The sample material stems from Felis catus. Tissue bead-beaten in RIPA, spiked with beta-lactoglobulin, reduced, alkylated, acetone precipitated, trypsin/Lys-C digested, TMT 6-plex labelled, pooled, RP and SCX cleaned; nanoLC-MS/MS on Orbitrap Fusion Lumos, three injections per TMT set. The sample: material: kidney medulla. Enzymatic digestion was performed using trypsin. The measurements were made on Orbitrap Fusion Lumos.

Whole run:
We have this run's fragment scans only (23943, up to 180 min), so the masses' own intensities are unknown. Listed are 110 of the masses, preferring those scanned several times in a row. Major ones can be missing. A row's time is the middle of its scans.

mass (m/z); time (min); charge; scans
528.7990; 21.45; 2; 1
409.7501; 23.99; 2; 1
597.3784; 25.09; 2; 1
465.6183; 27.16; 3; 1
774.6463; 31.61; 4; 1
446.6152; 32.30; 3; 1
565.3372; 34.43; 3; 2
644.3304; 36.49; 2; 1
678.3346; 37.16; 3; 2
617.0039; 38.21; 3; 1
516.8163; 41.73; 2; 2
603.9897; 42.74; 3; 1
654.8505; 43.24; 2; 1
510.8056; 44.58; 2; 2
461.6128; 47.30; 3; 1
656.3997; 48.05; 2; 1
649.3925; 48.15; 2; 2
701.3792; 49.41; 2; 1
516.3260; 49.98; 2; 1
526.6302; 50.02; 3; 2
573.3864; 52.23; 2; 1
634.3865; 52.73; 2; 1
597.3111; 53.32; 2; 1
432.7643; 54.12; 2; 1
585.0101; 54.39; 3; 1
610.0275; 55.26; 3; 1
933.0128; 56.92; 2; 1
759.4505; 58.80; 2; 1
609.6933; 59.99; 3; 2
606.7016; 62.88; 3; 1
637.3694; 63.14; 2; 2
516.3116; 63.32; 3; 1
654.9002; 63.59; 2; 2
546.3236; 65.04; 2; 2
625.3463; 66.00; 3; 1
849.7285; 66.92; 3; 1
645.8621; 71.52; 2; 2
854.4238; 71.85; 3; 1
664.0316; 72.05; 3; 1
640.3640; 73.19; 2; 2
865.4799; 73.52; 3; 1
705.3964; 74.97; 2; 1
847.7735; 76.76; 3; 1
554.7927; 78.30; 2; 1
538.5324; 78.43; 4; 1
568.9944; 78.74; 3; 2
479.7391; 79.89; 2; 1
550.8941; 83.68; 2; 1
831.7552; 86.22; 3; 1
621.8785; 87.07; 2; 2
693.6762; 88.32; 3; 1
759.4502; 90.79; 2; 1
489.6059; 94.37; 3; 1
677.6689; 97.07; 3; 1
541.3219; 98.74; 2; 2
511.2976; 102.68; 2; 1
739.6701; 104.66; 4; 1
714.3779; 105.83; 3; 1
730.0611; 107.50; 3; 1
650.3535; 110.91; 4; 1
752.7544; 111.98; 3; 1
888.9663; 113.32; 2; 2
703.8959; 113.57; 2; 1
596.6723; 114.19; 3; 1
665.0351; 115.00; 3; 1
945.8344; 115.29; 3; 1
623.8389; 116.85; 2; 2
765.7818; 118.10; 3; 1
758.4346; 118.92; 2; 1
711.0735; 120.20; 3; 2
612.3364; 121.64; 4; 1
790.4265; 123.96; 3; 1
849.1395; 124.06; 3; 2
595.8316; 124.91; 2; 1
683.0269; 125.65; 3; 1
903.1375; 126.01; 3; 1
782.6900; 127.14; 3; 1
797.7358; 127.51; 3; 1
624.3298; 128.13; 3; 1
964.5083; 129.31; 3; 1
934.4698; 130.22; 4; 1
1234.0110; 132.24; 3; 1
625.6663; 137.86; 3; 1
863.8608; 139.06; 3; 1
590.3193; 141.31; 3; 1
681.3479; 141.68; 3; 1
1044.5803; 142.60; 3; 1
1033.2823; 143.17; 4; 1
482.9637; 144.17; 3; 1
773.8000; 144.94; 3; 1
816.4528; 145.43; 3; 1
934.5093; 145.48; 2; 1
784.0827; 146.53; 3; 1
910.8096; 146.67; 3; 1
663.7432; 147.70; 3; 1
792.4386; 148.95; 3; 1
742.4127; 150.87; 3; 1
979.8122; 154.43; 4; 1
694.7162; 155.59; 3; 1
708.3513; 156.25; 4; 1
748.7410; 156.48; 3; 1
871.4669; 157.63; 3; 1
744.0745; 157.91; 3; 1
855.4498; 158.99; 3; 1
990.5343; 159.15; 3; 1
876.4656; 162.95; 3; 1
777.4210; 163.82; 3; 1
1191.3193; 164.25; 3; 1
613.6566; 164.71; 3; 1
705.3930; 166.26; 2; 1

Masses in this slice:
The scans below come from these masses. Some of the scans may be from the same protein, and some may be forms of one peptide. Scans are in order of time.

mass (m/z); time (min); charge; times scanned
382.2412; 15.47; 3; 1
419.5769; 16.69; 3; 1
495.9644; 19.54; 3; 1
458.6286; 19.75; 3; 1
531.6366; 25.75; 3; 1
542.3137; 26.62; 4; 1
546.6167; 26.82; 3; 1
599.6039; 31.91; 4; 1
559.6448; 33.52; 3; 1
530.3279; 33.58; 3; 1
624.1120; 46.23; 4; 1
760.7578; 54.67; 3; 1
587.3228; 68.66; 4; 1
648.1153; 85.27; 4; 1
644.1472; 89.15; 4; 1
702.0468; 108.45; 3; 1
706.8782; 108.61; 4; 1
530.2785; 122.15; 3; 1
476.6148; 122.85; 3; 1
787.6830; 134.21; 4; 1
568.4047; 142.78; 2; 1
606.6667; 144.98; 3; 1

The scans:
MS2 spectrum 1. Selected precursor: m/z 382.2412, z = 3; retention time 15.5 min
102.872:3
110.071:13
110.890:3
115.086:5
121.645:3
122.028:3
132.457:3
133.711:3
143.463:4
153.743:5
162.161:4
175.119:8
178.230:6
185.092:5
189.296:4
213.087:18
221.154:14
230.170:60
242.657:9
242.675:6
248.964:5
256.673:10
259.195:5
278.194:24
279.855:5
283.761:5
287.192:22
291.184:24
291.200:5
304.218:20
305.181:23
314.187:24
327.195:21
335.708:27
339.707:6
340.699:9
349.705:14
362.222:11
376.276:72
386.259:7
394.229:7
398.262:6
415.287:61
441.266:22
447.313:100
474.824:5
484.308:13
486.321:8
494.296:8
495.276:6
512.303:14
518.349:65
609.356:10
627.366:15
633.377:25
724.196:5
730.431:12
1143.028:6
Peak labels:
- y1 +K(+229.16), 376.276
- y2 +A, 447.313
- y3 +A, 518.349
- y4 +D, 633.377
- y5 +P, 730.431
- b2 +GK(+229.16), 415.287
- b3²⁺ +P, 256.673
- b4 +D, 627.366
- b4²⁺, 314.187
- b5²⁺ +A, 349.705
- b2-NH3, 398.262
- b4-H2O, 609.356
- b4-H2O²⁺, 305.181
- b5-H2O²⁺, 340.699
- internal-PD-CO, 185.092
- internal-PD, 213.087
- intact tag, 230.170
Peptide call: GK(+229.16)PDAAK(+229.16) - firm, 98%
From: HMG box domain-containing protein (HMGB1, A0ABI7ZXN5)

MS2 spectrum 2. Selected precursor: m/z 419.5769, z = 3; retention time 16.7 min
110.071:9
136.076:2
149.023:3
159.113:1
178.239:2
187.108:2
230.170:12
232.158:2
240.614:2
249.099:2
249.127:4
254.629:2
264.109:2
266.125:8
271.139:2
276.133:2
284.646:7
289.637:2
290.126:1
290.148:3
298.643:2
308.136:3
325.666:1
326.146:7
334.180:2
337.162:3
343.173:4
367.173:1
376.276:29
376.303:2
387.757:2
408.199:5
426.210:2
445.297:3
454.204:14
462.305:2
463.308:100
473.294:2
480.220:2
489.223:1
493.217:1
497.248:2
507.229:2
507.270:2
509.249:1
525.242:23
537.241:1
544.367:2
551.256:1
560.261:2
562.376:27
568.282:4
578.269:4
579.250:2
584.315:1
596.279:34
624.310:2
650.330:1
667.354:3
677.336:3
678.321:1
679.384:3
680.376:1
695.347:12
Peak labels:
- y1 +K(+229.16), 376.276
- y2 +S, 463.308
- y2²⁺, 232.158
- y3 +V, 562.376
- b3 +STH, 326.146
- b4 +Q, 454.204
- b5 +A, 525.242
- b6 +A, 596.279
- b6²⁺, 298.643
- b7 +V, 695.347
- y2-H2O, 445.297
- y3-H2O, 544.367
- b3-H2O, 308.136
- b5-H2O, 507.229
- b6-H2O, 578.269
- b6-NH3, 579.250
- b6-H2O²⁺, 289.637
- b7-H2O, 677.336
- b7-NH3, 678.321
- a4, 426.210
- a5, 497.248
- a6, 568.282
- a7, 667.354
- internal-VS-CO, 159.113
- internal-VS, 187.108
- internal-HQ, 266.125
- internal-QAA, 271.139
- internal-HQA, 337.162
- internal-THQ, 367.173
- internal-HQAA, 408.199
- imm. H, 110.071
- intact tag, 230.170
Peptide call: STHQAAVVSK(+229.16) - firm, 99%
From: Caldesmon 1 (CALD1, A0ABI7WYJ1)

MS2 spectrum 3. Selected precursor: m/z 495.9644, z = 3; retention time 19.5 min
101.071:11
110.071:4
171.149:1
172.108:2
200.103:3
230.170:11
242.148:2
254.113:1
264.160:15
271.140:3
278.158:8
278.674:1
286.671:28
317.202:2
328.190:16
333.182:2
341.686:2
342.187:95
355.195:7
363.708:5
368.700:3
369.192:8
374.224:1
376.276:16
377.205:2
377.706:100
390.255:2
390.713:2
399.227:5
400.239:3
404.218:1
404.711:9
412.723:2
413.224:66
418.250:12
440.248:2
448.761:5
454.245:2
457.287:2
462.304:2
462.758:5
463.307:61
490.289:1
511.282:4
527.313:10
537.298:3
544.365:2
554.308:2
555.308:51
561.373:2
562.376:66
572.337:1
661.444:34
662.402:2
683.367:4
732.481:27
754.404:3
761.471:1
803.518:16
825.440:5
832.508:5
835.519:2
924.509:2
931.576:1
Relative to scan 2, this peptide measures about 229.16 Da heavier. Recurring here: scan 2's y1, y2 and y3. Moved by the same mass, divided by the ion's charge: scan 2's b3 to 555.308, b4 to 683.367, b5 to 754.404, b6 to 825.440, b6²⁺ to 413.224.
Peak labels:
- y1 +K(+229.16), 376.276
- y2 +S, 463.307
- y3 +V, 562.376
- y4 +V, 661.444
- y5 +A, 732.481
- y6 +A, 803.518
- y7 +Q, 931.576
- b1 +(+229.16)-S, 317.202
- b2 +T, 418.250
- b3 +H, 555.308
- b3²⁺, 278.158
- b4 +Q, 683.367
- b4²⁺, 342.187
- b5 +A, 754.404
- b5²⁺, 377.706
- b6 +A, 825.440
- b6²⁺, 413.224
- b7 +V, 924.509
- b7²⁺, 462.758
- y3-H2O, 544.365
- y7-H2O²⁺, 457.287
- b2-H2O, 400.239
- b3-H2O, 537.298
- b4-H2O²⁺, 333.182
- b5-H2O²⁺, 368.700
- b5-NH3²⁺, 369.192
- b6-H2O²⁺, 404.218
- b6-NH3²⁺, 404.711
- b7-NH3²⁺, 454.245
- a2, 390.255
- a3, 527.313
- parent-NH3³⁺, 490.289
- internal-QA-CO, 172.108
- internal-QA, 200.103
- internal-AAV, 242.148
- internal-QAA, 271.140
- imm. Q, 101.071
- imm. H, 110.071
- intact tag, 230.170
Peptide call: (+229.16)-STHQAAVVSK(+229.16) - firm, 99%
From: Caldesmon 1 (CALD1, A0ABI7WYJ1)

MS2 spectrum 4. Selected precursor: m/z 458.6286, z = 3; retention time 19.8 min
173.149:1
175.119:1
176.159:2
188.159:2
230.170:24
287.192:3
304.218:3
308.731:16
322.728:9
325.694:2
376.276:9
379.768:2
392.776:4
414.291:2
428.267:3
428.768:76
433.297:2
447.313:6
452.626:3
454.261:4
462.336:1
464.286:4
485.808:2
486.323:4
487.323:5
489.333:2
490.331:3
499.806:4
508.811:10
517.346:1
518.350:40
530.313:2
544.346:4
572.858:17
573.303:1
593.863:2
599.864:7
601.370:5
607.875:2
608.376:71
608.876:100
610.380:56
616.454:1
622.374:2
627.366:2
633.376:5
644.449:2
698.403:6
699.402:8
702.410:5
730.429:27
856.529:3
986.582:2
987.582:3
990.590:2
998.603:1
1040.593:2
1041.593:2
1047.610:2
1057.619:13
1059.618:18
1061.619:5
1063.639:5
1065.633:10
Relative to scan 1, this peptide measures about 229.16 Da heavier. Shared peaks include that scan's y1, y2, y3, y4 and y5. Moved by the same mass, divided by the ion's charge: scan 1's b2 to 644.449, b4 to 856.529, b4²⁺ to 428.768, b5²⁺ to 464.286.
Peak labels:
- y1 +K(+229.16), 376.276
- y2 +A, 447.313
- y3 +A, 518.350
- y4 +D, 633.376
- y5 +P, 730.429
- y6²⁺ +K(+229.16), 544.346
- b1 +(+229.16)-G, 287.192
- b2 +K(+229.16), 644.449
- b2²⁺, 322.728
- b4 +PD, 856.529
- b4²⁺, 428.768
- b5²⁺ +A, 464.286
- b6 +A, 998.603
- b6²⁺, 499.806
- a2, 616.454
- parent-H2O³⁺, 452.626
- intact tag, 230.170
Peptide call: (+229.16)-GK(+229.16)PDAAK(+229.16) - firm, 99%
From: HMG box domain-containing protein (HMGB1, A0ABI7ZXN5)

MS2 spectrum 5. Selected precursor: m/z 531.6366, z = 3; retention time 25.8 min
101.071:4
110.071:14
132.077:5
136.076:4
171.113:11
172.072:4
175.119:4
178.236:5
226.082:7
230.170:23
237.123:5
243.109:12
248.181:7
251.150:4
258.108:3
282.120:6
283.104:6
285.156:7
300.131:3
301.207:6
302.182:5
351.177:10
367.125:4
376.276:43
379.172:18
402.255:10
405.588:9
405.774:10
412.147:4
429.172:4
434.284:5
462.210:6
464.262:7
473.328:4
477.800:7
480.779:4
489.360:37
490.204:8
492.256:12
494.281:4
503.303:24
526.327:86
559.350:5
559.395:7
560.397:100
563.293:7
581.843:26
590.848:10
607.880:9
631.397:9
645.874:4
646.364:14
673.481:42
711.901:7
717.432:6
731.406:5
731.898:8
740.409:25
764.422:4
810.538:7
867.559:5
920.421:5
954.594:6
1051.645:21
Peak labels:
- y1 +K(+229.16), 376.276
- y2 +L, 489.360
- y3 +A, 560.397
- y4 +I, 673.481
- y5 +H, 810.538
- y5²⁺, 405.774
- y6 +G, 867.559
- y6²⁺, 434.284
- y7 +S, 954.594
- y7²⁺, 477.800
- y8 +P, 1051.645
- y8²⁺, 526.327
- y9²⁺ +E, 590.848
- y11²⁺ +NQ, 711.901
- y12²⁺ +G, 740.409
- b2 +LG, 171.113
- b3 +N, 285.156
- b9, 920.421
- y9-H2O²⁺, 581.843
- y10-H2O²⁺, 645.874
- y10-NH3²⁺, 646.364
- y12-H2O²⁺, 731.406
- y12-NH3²⁺, 731.898
- internal-GN, 172.072
- internal-NQ, 243.109
- internal-HI, 251.150
- internal-QE, 258.108
- internal-SGH, 282.120
- internal-GNQ, 300.131
- internal-PSGH, 379.172
- internal-GNQE, 429.172
- internal-PSGHI, 492.256
- internal-PSGHIA, 563.293
- imm. Q, 101.071
- imm. H, 110.071
- intact tag, 230.170
Peptide call: LGNQEPSGHIALK(+229.16) - firm, 99%
From: Serpin domain-containing protein (SERPINF2, A0ABI8AJH7)

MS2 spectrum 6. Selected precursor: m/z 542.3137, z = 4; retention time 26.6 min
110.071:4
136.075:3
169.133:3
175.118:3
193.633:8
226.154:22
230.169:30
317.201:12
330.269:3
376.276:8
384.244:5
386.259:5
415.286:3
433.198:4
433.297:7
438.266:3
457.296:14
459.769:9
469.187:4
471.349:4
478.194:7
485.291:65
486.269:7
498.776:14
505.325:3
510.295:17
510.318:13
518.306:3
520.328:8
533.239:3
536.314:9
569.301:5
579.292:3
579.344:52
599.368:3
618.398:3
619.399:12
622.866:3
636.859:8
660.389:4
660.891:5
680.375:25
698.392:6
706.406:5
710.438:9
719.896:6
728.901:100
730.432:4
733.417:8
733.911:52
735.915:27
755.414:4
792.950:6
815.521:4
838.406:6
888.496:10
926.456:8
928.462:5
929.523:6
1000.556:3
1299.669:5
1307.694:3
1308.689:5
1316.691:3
Peak labels:
- y1 +K(+229.16), 376.276
- y2 +G, 433.297
- y3 +S, 520.328
- y4 +V, 619.399
- y7 +PGD, 888.496
- y9²⁺ +LR, 579.344
- y10²⁺ +D, 636.859
- y11²⁺ +S, 680.375
- y12²⁺ +P, 728.901
- y12³⁺, 486.269
- b5, 710.438
- y2-H2O, 415.286
- y12-H2O²⁺, 719.896
- internal-PSDLR, 569.301
- intact tag, 230.169
Peptide call: SPAPK(+229.16)PSDLRPGDVSGK(+229.16) - firm, 99%
From: Caldesmon 1 (CALD1, A0ABI7WYJ1)

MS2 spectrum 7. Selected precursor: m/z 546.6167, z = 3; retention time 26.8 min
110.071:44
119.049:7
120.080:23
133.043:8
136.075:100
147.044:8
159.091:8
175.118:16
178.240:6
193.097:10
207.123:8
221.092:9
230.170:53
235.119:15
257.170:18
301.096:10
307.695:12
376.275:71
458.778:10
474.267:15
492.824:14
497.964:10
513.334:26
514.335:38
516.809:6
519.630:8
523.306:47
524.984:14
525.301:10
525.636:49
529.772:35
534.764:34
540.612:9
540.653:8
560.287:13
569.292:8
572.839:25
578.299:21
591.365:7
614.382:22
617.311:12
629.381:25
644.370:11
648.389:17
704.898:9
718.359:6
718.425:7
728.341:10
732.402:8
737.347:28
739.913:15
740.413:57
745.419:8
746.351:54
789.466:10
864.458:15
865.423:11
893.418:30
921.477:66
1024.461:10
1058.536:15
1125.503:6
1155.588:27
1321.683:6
Peak labels:
- y1 +K(+229.16), 376.275
- y2 +H, 513.334
- y2²⁺, 257.170
- y3 +T, 614.382
- y3²⁺, 307.695
- y4 +M, 745.419
- b3 +(+229.16)-SQN(+0.98), 560.287
- b4 +G, 617.311
- b5 +E, 746.351
- b6 +F, 893.418
- b7 +M, 1024.461
- b8 +T, 1125.503
- b5-H2O, 728.341
- a5, 718.359
- a6, 865.423
- parent-H2O³⁺, 540.612
- imm. H, 110.071
- imm. F, 120.080
- intact tag, 230.170
Peptide call: (+229.16)-SQN(+0.98)GEFMTHK(+229.16) - good, 95%
From: Caldesmon 1 (CALD1, A0ABI7WYJ1)

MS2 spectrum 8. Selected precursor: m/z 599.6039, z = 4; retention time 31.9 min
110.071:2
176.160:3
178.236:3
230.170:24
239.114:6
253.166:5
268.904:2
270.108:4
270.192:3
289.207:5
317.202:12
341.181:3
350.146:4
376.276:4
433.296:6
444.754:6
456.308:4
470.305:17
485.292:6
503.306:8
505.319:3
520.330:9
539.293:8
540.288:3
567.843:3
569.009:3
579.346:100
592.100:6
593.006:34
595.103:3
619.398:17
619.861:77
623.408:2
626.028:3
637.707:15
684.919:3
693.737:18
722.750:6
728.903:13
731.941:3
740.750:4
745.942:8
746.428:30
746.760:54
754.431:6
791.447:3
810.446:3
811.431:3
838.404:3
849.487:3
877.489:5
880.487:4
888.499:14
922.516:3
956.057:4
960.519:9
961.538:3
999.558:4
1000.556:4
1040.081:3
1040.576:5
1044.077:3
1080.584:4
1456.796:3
Relative to scan 6, the neutral mass is about 229.16 Da heavier. Shared peaks include that scan's y1, y2, y3, y4, y7, y9²⁺ and y12²⁺.
Peak labels:
- y1 +K(+229.16), 376.276
- y2 +G, 433.296
- y3 +S, 520.330
- y4 +V, 619.398
- y6 +GD, 791.447
- y7 +P, 888.499
- y7²⁺, 444.754
- y9²⁺ +LR, 579.346
- y12 +PSD, 1456.796
- y12²⁺, 728.903
- y14²⁺ +PK(+229.16), 956.057
- y14³⁺, 637.707
- y16³⁺ +PA, 693.737
- b1 +(+229.16)-S, 317.202
- b3 +PA, 485.292
- b5²⁺ +PK(+229.16), 470.305
- b8²⁺ +PSD, 619.861
- b10³⁺ +LR, 503.306
- b13³⁺ +PGD, 593.006
- b14³⁺ +V, 626.028
- b10-NH3²⁺, 745.942
- b13-NH3²⁺, 880.487
- a1, 289.207
- parent-H2O⁴⁺, 595.103
- internal-PGD, 270.108
- internal-LR, 270.192
- internal-PAPK(+229.16), 623.408
- internal-PK(+229.16)PSD, 754.431
- intact tag, 230.170
Peptide call: (+229.16)-SPAPK(+229.16)PSDLRPGDVSGK(+229.16) - firm, 99%
From: Caldesmon 1 (CALD1, A0ABI7WYJ1)

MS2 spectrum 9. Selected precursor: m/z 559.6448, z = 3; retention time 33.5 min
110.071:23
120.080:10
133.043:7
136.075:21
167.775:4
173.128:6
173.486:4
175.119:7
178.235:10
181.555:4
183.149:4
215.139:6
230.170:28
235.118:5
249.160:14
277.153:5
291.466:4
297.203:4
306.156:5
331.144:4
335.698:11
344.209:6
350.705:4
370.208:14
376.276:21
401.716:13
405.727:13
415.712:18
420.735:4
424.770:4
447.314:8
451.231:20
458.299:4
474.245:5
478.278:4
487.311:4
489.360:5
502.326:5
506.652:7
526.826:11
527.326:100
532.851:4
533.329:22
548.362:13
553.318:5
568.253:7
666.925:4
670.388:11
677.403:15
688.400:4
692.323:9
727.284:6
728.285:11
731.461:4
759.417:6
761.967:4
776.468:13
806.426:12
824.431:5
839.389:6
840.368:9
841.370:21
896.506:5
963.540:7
Peak labels:
- y1 +K(+229.16), 376.276
- y2 +A, 447.314
- y3 +T, 548.362
- y4 +E, 677.403
- y5 +V, 776.468
- b3 +(+229.16)-GVF, 533.329
- b4 +H, 670.388
- b4²⁺, 335.698
- b5²⁺ +C(+57.02), 415.712
- b6²⁺ +A, 451.231
- internal-C(+57.02)AV, 331.144
- imm. H, 110.071
- imm. F, 120.080
- imm. C(cam), 133.043
- intact tag, 230.170
Peptide call: (+229.16)-GVFHC(+57.02)AVETAK(+229.16) - firm, 99%
From: Large ribosomal subunit protein bL12 oligomerization domain-containing protein (MRPL12, A0ABI7ZN58)

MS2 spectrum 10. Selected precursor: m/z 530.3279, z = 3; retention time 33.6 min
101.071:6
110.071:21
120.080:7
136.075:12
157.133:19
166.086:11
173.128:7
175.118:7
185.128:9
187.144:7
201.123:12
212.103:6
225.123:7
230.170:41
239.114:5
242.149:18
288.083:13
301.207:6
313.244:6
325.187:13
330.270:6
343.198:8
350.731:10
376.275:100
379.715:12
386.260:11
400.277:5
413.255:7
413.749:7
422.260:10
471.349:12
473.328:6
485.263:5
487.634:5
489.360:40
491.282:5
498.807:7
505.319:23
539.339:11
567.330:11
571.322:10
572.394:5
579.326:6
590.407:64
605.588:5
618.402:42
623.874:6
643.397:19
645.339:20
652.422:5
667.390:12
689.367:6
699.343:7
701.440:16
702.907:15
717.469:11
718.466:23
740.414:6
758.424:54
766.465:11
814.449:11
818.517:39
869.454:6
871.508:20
Peak labels:
- y1 +K(+229.16), 376.275
- y2 +I, 489.360
- y3 +T, 590.407
- y4 +Q, 718.466
- b2 +LK(+229.16), 471.349
- b4 +GD, 643.397
- b5 +D, 758.424
- b5²⁺, 379.715
- b6 +L, 871.508
- y3-H2O, 572.394
- y4-NH3, 701.440
- y4-H2O²⁺, 350.731
- b5-H2O, 740.414
- b7-H2O²⁺, 491.282
- internal-LQ, 242.149
- internal-GDD, 288.083
- internal-LQT-H2O, 325.187
- internal-LQT, 343.198
- internal-K(+229.16)GDD, 645.339
- imm. Q, 101.071
- intact tag, 230.170
Peptide call: LK(+229.16)GDDLQTIK(+229.16) - firm, 99%
From: RRM domain-containing protein (HNRNPC, A0ABI7XH28)

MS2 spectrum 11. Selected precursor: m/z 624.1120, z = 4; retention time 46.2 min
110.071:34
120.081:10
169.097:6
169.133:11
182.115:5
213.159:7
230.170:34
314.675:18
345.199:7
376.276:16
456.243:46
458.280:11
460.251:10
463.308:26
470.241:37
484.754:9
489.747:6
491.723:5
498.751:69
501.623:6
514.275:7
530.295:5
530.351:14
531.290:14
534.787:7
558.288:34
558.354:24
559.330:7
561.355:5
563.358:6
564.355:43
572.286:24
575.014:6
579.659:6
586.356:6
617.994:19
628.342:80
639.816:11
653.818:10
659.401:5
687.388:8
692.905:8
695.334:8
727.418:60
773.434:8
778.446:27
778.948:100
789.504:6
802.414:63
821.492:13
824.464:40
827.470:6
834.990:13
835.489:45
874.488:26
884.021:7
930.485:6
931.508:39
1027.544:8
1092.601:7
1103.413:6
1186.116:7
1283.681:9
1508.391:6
Peak labels:
- y4, 460.251
- y5 +A, 531.290
- y6 +P, 628.342
- y6²⁺, 314.675
- y8 +PV, 824.464
- b3 +TAK(+229.16), 530.351
- b6²⁺ +PMK(+229.16), 558.354
- b11²⁺, 778.948
- b12²⁺ +L, 835.489
- b13²⁺ +P, 884.021
- internal-K(+229.16)PM, 586.356
- intact tag, 230.170
Peptide call: TAK(+229.16)PMK(+229.16)PAASDLPVPAEGVR - good, 90%
From: Caldesmon 1 (CALD1, A0ABI7WYJ1)

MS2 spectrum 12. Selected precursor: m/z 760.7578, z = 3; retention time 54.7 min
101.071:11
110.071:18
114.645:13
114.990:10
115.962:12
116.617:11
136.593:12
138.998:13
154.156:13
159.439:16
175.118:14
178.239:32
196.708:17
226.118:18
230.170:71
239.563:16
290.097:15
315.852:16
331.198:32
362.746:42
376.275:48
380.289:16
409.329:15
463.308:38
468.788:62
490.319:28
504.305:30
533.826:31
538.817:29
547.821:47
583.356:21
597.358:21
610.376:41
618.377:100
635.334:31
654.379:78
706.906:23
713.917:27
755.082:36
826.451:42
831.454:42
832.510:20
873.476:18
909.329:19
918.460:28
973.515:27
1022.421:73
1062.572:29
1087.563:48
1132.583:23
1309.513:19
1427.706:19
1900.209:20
Peak labels:
- y1 +K(+229.16), 376.275
- y2 +S, 463.308
- y3 +F, 610.376
- y5 +SE, 826.451
- y6 +F, 973.515
- y7 +N, 1087.563
- b2²⁺ +(+229.16)-K(+229.16)H, 362.746
- b4²⁺ +PD, 468.788
- b5²⁺ +A, 504.305
- b6²⁺ +S, 547.821
- b7²⁺ +V, 597.358
- b8²⁺ +N, 654.379
- b6-H2O²⁺, 538.817
- parent-NH3³⁺, 755.082
- imm. H, 110.071
- intact tag, 230.170
Peptide call: (+229.16)-K(+229.16)HPDASVNFSEFSK(+229.16) - firm, 99%
From: HMG box domain-containing protein (HMGB1, A0ABI7ZXN5)

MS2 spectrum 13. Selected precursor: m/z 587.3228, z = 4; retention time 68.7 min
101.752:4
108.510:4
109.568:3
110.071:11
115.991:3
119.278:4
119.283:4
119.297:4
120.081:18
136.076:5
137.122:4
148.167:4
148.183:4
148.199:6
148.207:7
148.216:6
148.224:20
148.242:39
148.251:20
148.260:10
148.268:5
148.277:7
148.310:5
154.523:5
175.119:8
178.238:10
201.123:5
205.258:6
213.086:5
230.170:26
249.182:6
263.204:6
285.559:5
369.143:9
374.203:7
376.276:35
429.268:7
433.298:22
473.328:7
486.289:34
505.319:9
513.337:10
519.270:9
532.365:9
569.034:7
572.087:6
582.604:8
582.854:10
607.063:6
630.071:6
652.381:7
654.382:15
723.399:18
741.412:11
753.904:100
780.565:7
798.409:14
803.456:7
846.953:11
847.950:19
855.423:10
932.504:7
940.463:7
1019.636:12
Peak labels:
- y1 +K(+229.16), 376.276
- y2 +E, 505.319
- y3 +F, 652.381
- y10²⁺, 753.904
- y12²⁺ +SV, 846.953
- b2 +(+229.16)-QA, 429.268
- b3 +G, 486.289
- b5 +PA, 654.382
- b6 +S, 741.412
- b14²⁺, 847.950
- b6-H2O, 723.399
- imm. F, 120.081
- intact tag, 230.170
Peptide call: (+229.16)-QAGPASVPLRTEEEFEK(+229.16) - firm, 99%
From: Protein disulfide-isomerase (PDIA3, A0ABI8ACP4)

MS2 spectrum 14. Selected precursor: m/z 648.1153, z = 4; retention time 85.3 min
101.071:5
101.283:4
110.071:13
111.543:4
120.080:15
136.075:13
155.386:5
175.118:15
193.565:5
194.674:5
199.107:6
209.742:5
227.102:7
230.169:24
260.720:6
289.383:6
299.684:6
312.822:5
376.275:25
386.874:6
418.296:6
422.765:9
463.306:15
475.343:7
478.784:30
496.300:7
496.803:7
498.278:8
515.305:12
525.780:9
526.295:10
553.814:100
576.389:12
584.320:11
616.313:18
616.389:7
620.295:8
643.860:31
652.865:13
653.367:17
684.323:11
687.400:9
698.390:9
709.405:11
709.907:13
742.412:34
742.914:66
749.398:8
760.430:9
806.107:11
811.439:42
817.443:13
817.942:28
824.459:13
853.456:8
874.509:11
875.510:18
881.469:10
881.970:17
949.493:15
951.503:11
Peak labels:
- y1 +R, 175.118
- y4 +PSR, 515.305
- y9²⁺, 478.784
- y14²⁺, 742.412
- b3²⁺ +(+229.16)-QK(+229.16)E, 422.765
- b4²⁺ +F, 496.300
- b5²⁺ +D, 553.814
- b7²⁺ +PT, 652.865
- b8²⁺ +I, 709.405
- b10²⁺ +TD, 817.443
- b12²⁺ +AG, 881.469
- y4-NH3, 498.278
- y6-NH3, 698.390
- parent-NH3⁴⁺, 643.860
- internal-K(+229.16)EFD, 749.398
- imm. Q, 101.071
- imm. F, 120.080
- intact tag, 230.169
- b4²⁺ iso1, 496.803
- b7²⁺ iso1, 653.367
- b8²⁺ iso1, 709.907
- b12²⁺ iso1, 881.970
Peptide call: (+229.16)-QK(+229.16)EFDPTITDAGLSLPSRR - firm, 99%
From: Caldesmon 1 (CALD1, A0ABI7WYJ1)

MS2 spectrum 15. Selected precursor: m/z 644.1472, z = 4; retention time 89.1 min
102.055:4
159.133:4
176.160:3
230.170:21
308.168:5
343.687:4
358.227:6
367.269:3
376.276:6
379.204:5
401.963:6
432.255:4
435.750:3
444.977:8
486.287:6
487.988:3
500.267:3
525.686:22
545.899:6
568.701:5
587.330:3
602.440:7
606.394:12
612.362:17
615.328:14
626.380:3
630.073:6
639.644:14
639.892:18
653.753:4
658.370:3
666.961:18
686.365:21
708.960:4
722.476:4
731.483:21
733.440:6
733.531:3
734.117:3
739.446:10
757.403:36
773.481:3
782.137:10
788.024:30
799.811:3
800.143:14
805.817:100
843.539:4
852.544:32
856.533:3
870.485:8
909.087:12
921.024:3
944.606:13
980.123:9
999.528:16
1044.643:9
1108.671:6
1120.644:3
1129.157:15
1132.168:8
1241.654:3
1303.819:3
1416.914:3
Peak labels:
- y1 +K(+229.16), 376.276
- y2 +K(+229.16), 733.531
- y2²⁺, 367.269
- y3²⁺ +K(+229.16), 545.899
- y4²⁺ +L, 602.440
- y4³⁺, 401.963
- y5²⁺ +E, 666.961
- y5³⁺, 444.977
- y6²⁺ +E, 731.483
- y6³⁺, 487.988
- y7²⁺ +L, 788.024
- y7³⁺, 525.686
- y8²⁺ +E, 852.544
- y8³⁺, 568.701
- y9²⁺ +L, 909.087
- y9³⁺, 606.394
- y10²⁺ +A, 944.606
- y10³⁺, 630.073
- y11²⁺ +A, 980.123
- y11³⁺, 653.753
- y12²⁺ +E, 1044.643
- y13²⁺ +Q, 1108.671
- y13³⁺, 739.446
- b1 +(+229.16)-Q, 358.227
- b2 +Q, 486.287
- b3 +E, 615.328
- b4 +A, 686.365
- b5 +A, 757.403
- b6 +L, 870.485
- b7 +E, 999.528
- b9 +LE, 1241.654
- b12²⁺ +ELK(+229.16), 921.024
- b13³⁺ +K(+229.16), 733.440
- y6-H2O²⁺, 722.476
- y8-H2O²⁺, 843.539
- a3, 587.330
- a4, 658.370
- parent-H2O⁴⁺, 639.644
- parent-NH3⁴⁺, 639.892
- imm. E, 102.055
- intact tag, 230.170
Peptide call: (+229.16)-QQEAALELEELK(+229.16)K(+229.16)K(+229.16) - firm, 99%
From: Caldesmon 1 (CALD1, A0ABI7WYJ1)

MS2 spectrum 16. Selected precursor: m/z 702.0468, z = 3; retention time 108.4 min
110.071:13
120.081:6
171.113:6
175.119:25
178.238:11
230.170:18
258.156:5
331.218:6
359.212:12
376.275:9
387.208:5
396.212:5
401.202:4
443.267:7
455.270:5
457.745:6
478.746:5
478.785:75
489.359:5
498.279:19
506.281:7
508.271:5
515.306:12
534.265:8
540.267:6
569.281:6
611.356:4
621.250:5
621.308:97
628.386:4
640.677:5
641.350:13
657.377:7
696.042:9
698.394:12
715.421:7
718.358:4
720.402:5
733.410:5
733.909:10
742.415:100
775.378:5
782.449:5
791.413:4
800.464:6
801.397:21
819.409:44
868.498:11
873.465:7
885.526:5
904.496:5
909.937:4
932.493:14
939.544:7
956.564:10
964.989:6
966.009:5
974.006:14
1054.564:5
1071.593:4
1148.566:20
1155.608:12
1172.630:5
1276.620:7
Against scan 14, this peptide measures about 485.31 Da lighter. Recurring here: that scan's y1, y4, y9²⁺ and y14²⁺.
Peak labels:
- y1 +R, 175.119
- y2 +R, 331.218
- y4 +PS, 515.306
- y4²⁺, 258.156
- y5 +L, 628.386
- y6 +S, 715.421
- y8 +GL, 885.526
- y8²⁺, 443.267
- y9 +A, 956.564
- y9²⁺, 478.785
- y10 +D, 1071.593
- y11 +T, 1172.630
- y14²⁺ +PTI, 742.415
- y16²⁺ +FD, 873.465
- b1 +(+229.16)-E, 359.212
- b2 +F, 506.281
- b3 +D, 621.308
- b4 +P, 718.358
- b5 +T, 819.409
- b6 +I, 932.493
- b8 +TD, 1148.566
- b10 +AG, 1276.620
- y4-NH3, 498.279
- y5-NH3, 611.356
- y6-NH3, 698.394
- y8-NH3, 868.498
- y9-NH3, 939.544
- y10-NH3, 1054.564
- y11-NH3, 1155.608
- y14-H2O²⁺, 733.410
- y15-NH3²⁺, 791.413
- b5-H2O, 801.397
- a6, 904.496
- parent-H2O³⁺, 696.042
- internal-GL, 171.113
- internal-ITDA, 401.202
- imm. F, 120.081
- intact tag, 230.170
Peptide call: (+229.16)-EFDPTITDAGLSLPSRR - firm, 99%
From: Caldesmon 1 (CALD1, A0ABI7WYJ1)

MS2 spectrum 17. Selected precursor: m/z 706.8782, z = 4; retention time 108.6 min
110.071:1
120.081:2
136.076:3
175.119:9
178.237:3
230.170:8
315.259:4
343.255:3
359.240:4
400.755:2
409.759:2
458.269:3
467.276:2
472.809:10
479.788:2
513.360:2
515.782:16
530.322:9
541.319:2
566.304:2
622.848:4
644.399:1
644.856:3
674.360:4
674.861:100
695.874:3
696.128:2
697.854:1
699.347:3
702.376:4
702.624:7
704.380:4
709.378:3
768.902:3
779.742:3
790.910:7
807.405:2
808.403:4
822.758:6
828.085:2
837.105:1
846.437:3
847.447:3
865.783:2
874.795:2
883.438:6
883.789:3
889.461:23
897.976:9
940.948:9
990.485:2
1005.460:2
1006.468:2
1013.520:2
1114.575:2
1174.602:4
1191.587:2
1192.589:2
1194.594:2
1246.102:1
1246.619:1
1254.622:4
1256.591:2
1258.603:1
Peak labels:
- y1 +R, 175.119
- y3 +AI, 359.240
- y6²⁺ +VK(+229.16)E, 472.809
- y7²⁺ +D, 530.322
- y9²⁺ +ND, 644.856
- y10²⁺ +E, 709.378
- y11²⁺ +Y, 790.910
- y12²⁺ +I, 847.447
- y13²⁺ +T, 897.976
- y19³⁺, 828.085
- b1 +(+229.16)-L, 343.255
- b3 +GL, 513.360
- b4 +M, 644.399
- b5²⁺ +R, 400.755
- b6²⁺ +D, 458.269
- b7²⁺ +D, 515.782
- b8²⁺ +T, 566.304
- b9²⁺ +I, 622.848
- b10²⁺ +Y, 704.380
- b11²⁺ +E, 768.902
- b13²⁺ +ND, 883.438
- b14²⁺ +D, 940.948
- b15²⁺ +V, 990.485
- b16³⁺ +K(+229.16), 779.742
- b17³⁺ +E, 822.758
- b18³⁺ +A, 846.437
- y13-NH3²⁺, 889.461
- b7-NH3, 1013.520
- b8-NH3, 1114.575
- a1, 315.259
- parent-H2O⁴⁺, 702.376
- parent-NH3⁴⁺, 702.624
- imm. Y, 136.076
- intact tag, 230.170
Peptide call: (+229.16)-LGLMRDDTIYENDDVK(+229.16)EAIR - firm, 99%
From: Cytochrome b-c1 complex subunit 7 (UQCRB, A0ABI7YQP3)

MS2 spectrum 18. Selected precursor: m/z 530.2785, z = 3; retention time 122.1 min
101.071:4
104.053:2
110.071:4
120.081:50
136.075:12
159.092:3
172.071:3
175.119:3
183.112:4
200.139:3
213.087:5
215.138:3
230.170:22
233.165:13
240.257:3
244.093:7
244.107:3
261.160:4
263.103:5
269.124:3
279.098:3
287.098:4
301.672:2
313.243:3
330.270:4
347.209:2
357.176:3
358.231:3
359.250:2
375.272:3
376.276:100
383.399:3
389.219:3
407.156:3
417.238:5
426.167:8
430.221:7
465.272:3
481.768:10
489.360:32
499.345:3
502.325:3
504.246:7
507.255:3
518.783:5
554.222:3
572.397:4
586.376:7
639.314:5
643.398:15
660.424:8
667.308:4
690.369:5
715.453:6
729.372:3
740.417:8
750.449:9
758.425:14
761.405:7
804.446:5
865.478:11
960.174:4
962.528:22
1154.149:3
Peak labels:
- y1 +K(+229.16), 376.276
- y2 +L, 489.360
- y4 +GN, 660.424
- b2 +FL, 261.160
- b3 +Q, 389.219
- b4 +D, 504.246
- b5 +Y, 667.308
- y1-NH3, 359.250
- y3-NH3, 586.376
- y4-NH3, 643.398
- y5-NH3, 758.425
- a2, 233.165
- a5, 639.314
- internal-GN, 172.071
- internal-QD, 244.093
- internal-FD, 263.103
- internal-DY, 279.098
- internal-DGN, 287.098
- internal-LQD, 357.176
- internal-QDY, 407.156
- internal-DYF, 426.167
- internal-QDYF, 554.222
- imm. Q, 101.071
- imm. F, 120.081
- imm. Y, 136.075
- intact tag, 230.170
Peptide call: FLQDYFDGNLK(+229.16) - firm, 99%
From: Protein disulfide-isomerase (PDIA3, A0ABI8ACP4)

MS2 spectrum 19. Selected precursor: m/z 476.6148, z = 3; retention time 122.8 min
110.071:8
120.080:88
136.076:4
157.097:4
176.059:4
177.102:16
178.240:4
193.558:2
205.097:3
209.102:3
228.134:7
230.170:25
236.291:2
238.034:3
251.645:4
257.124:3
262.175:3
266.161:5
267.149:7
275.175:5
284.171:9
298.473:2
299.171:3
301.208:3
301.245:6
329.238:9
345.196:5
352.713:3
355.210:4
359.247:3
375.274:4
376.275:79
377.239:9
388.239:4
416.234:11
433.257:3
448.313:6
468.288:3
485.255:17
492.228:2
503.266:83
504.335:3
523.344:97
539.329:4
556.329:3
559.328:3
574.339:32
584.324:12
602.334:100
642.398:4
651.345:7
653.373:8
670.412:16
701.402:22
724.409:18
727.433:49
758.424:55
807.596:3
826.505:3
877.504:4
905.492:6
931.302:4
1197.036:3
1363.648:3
Peak labels:
- y1 +K(+229.16), 376.275
- y2 +F, 523.344
- y2²⁺, 262.175
- y3 +F, 670.412
- y4 +G, 727.433
- y5 +V, 826.505
- b1 +(+229.16)-D, 345.196
- b2 +A, 416.234
- b3 +S, 503.266
- b4 +V, 602.334
- b5 +V, 701.402
- b6 +G, 758.424
- b7 +F, 905.492
- y1-NH3, 359.247
- b3-H2O, 485.255
- b4-H2O, 584.324
- a2, 388.239
- a4, 574.339
- internal-VG, 157.097
- internal-GF-CO, 177.102
- internal-GF, 205.097
- imm. F, 120.080
- intact tag, 230.170
Peptide call: (+229.16)-DASVVGFFK(+229.16) - firm, 99%
From: Protein disulfide-isomerase (PDIA3, A0ABI8ACP4)

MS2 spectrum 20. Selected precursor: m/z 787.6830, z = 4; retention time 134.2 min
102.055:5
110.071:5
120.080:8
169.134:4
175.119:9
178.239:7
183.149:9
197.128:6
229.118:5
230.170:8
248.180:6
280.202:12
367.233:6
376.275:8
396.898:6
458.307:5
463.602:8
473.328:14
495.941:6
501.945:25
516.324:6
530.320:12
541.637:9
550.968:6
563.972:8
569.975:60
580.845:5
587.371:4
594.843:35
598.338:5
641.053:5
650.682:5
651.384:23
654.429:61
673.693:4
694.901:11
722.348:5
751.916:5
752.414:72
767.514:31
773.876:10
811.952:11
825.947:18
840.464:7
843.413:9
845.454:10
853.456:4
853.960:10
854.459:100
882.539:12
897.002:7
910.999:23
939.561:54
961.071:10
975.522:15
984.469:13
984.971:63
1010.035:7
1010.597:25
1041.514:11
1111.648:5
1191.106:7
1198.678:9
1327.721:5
Peak labels:
- y1 +R, 175.119
- y4 +VAI, 458.307
- y6 +PV, 654.429
- y7 +I, 767.514
- y8 +D, 882.539
- y9 +G, 939.561
- y10 +A, 1010.597
- y11 +T, 1111.648
- y12 +S, 1198.678
- y13 +E, 1327.721
- b5²⁺, 530.320
- b6²⁺ +E, 594.843
- b6³⁺, 396.898
- b7²⁺ +L, 651.384
- b8²⁺ +S, 694.901
- b8³⁺, 463.602
- b9²⁺ +D, 752.414
- b9³⁺, 501.945
- b10²⁺ +F, 825.947
- b10³⁺, 550.968
- b11²⁺ +G, 854.459
- b11³⁺, 569.975
- b12²⁺ +L, 910.999
- b13²⁺ +E, 975.522
- b13³⁺, 650.682
- b18²⁺, 1191.106
- b11-H2O²⁺, 845.454
- b14-H2O²⁺, 1010.035
- internal-PV-CO, 169.134
- internal-PV, 197.128
- internal-DI, 229.118
- internal-PVVA, 367.233
- imm. E, 102.055
- imm. H, 110.071
- imm. F, 120.080
- intact tag, 230.170
Peptide call: (+229.16)-K(+229.16)TFSHELSDFGLESTAGDIPVVAIR - firm, 99%
From: Protein disulfide-isomerase (PDIA3, A0ABI8ACP4)

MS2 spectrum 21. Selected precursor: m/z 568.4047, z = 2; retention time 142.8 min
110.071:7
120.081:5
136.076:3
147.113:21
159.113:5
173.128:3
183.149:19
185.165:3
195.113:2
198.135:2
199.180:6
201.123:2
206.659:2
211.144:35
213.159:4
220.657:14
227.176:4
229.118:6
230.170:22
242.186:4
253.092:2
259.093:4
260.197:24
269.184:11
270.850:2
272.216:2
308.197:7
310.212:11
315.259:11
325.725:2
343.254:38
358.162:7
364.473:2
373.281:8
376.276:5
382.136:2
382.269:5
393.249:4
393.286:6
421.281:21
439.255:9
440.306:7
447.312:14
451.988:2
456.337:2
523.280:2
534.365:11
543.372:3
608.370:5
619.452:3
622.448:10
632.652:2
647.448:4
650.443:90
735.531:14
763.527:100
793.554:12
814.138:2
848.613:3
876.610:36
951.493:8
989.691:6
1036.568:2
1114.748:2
Peak labels:
- y1 +K(+229.16), 376.276
- b2 +LP, 211.144
- b3 +P, 308.197
- b4 +L, 421.281
- b5 +I, 534.365
- b6 +L, 647.448
- a2, 183.149
- a4, 393.286
- a6, 619.452
- intact tag, 230.170
Peptide call: LPPLILLK(+229.16) - fair, 65%
From: Serpin domain-containing protein (SERPINF2, A0ABI8AJH7), if the peptide is right

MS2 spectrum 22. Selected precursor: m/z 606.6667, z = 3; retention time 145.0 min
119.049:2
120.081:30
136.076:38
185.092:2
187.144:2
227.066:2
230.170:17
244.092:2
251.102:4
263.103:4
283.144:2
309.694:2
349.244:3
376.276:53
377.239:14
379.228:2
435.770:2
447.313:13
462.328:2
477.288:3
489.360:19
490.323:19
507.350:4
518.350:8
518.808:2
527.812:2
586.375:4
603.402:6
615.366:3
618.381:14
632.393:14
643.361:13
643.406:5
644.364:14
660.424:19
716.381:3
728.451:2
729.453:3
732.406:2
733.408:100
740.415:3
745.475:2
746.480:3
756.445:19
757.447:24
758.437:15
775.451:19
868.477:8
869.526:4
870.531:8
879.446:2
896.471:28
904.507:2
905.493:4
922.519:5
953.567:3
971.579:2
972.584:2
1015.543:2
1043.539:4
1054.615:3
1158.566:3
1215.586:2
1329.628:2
Compared with scan 18, this peptide measures about 229.16 Da heavier. The peaks in common include scan 18's y1, y2 and y4. Shifted by that mass: scan 18's b2 to 490.323, b3 to 618.381, b4 to 733.408, b5 to 896.471.
Peak labels:
- y1 +K(+229.16), 376.276
- y2 +L, 489.360
- y3 +N, 603.402
- y4 +G, 660.424
- y5 +D, 775.451
- y6 +F, 922.519
- b1 +(+229.16)-F, 377.239
- b2 +L, 490.323
- b3 +Q, 618.381
- b4 +D, 733.408
- b5 +Y, 896.471
- b6 +F, 1043.539
- b7 +D, 1158.566
- b8 +G, 1215.586
- b9 +N, 1329.628
- y3-NH3, 586.375
- y5-H2O, 757.447
- y5-H2O²⁺, 379.228
- y6-H2O, 904.507
- y6-NH3, 905.493
- b4-NH3, 716.381
- b5-NH3, 879.446
- a1, 349.244
- a2, 462.328
- a5, 868.477
- a6, 1015.543
- internal-QD, 244.092
- internal-FD, 263.103
- imm. F, 120.081
- imm. Y, 136.076
- intact tag, 230.170
Peptide call: (+229.16)-FLQDYFDGNLK(+229.16) - firm, 99%
From: Protein disulfide-isomerase (PDIA3, A0ABI8ACP4)
Further peaks fit a co-eluting peptide: (+229.16)-NLGELITTLNAAK(+229.16)/3 at m/z 606.04, with y2 447.313, y3 518.350, y4 632.393, b4 643.361, y5 745.475, b5 756.445, b6 869.526

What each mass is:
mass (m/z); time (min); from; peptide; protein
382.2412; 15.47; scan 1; GK(+229.16)PDAAK(+229.16); HMGB1
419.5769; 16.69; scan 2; STHQAAVVSK(+229.16); CALD1
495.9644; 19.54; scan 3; (+229.16)-STHQAAVVSK(+229.16); CALD1
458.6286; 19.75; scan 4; (+229.16)-GK(+229.16)PDAAK(+229.16); HMGB1
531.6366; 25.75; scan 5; LGNQEPSGHIALK(+229.16); SERPINF2
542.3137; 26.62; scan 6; SPAPK(+229.16)PSDLRPGDVSGK(+229.16); CALD1
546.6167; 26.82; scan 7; (+229.16)-SQN(+0.98)GEFMTHK(+229.16); CALD1
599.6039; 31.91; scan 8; (+229.16)-SPAPK(+229.16)PSDLRPGDVSGK(+229.16); CALD1
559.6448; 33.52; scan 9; (+229.16)-GVFHC(+57.02)AVETAK(+229.16); MRPL12
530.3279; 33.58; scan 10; LK(+229.16)GDDLQTIK(+229.16); HNRNPC
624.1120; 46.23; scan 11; TAK(+229.16)PMK(+229.16)PAASDLPVPAEGVR; CALD1
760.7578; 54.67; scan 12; (+229.16)-K(+229.16)HPDASVNFSEFSK(+229.16); HMGB1
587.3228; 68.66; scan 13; (+229.16)-QAGPASVPLRTEEEFEK(+229.16); PDIA3
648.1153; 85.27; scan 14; (+229.16)-QK(+229.16)EFDPTITDAGLSLPSRR; CALD1
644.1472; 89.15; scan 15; (+229.16)-QQEAALELEELK(+229.16)K(+229.16)K(+229.16); CALD1
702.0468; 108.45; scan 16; (+229.16)-EFDPTITDAGLSLPSRR; CALD1
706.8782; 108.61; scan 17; (+229.16)-LGLMRDDTIYENDDVK(+229.16)EAIR; UQCRB
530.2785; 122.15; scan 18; FLQDYFDGNLK(+229.16); PDIA3
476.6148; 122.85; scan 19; (+229.16)-DASVVGFFK(+229.16); PDIA3
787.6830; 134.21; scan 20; (+229.16)-K(+229.16)TFSHELSDFGLESTAGDIPVVAIR; PDIA3
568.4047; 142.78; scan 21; LPPLILLK(+229.16) (uncertain); SERPINF2, if the peptide is right
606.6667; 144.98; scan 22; (+229.16)-FLQDYFDGNLK(+229.16); PDIA3

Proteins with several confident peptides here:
- Scans 1, 4 and 12: 2 peptides of HMG box domain-containing protein (HMGB1, A0ABI7ZXN5). These scans cover residues 30-43 and 166-172 of its 215 residues.
- Scans 2, 3, 6, 7, 8, 11, 14, 15 and 16: 7 peptides of Caldesmon 1 (CALD1, A0ABI7WYJ1). These scans cover residues 188-206, 489-498, 555-568, 662-671, 688-707 and 756-772 of its 790 residues.
- Scans 13, 18, 19, 20 and 22: 4 peptides of Protein disulfide-isomerase (PDIA3, A0ABI8ACP4). These scans cover residues 131-147, 153-161, 305-329 and 352-362 of its 505 residues.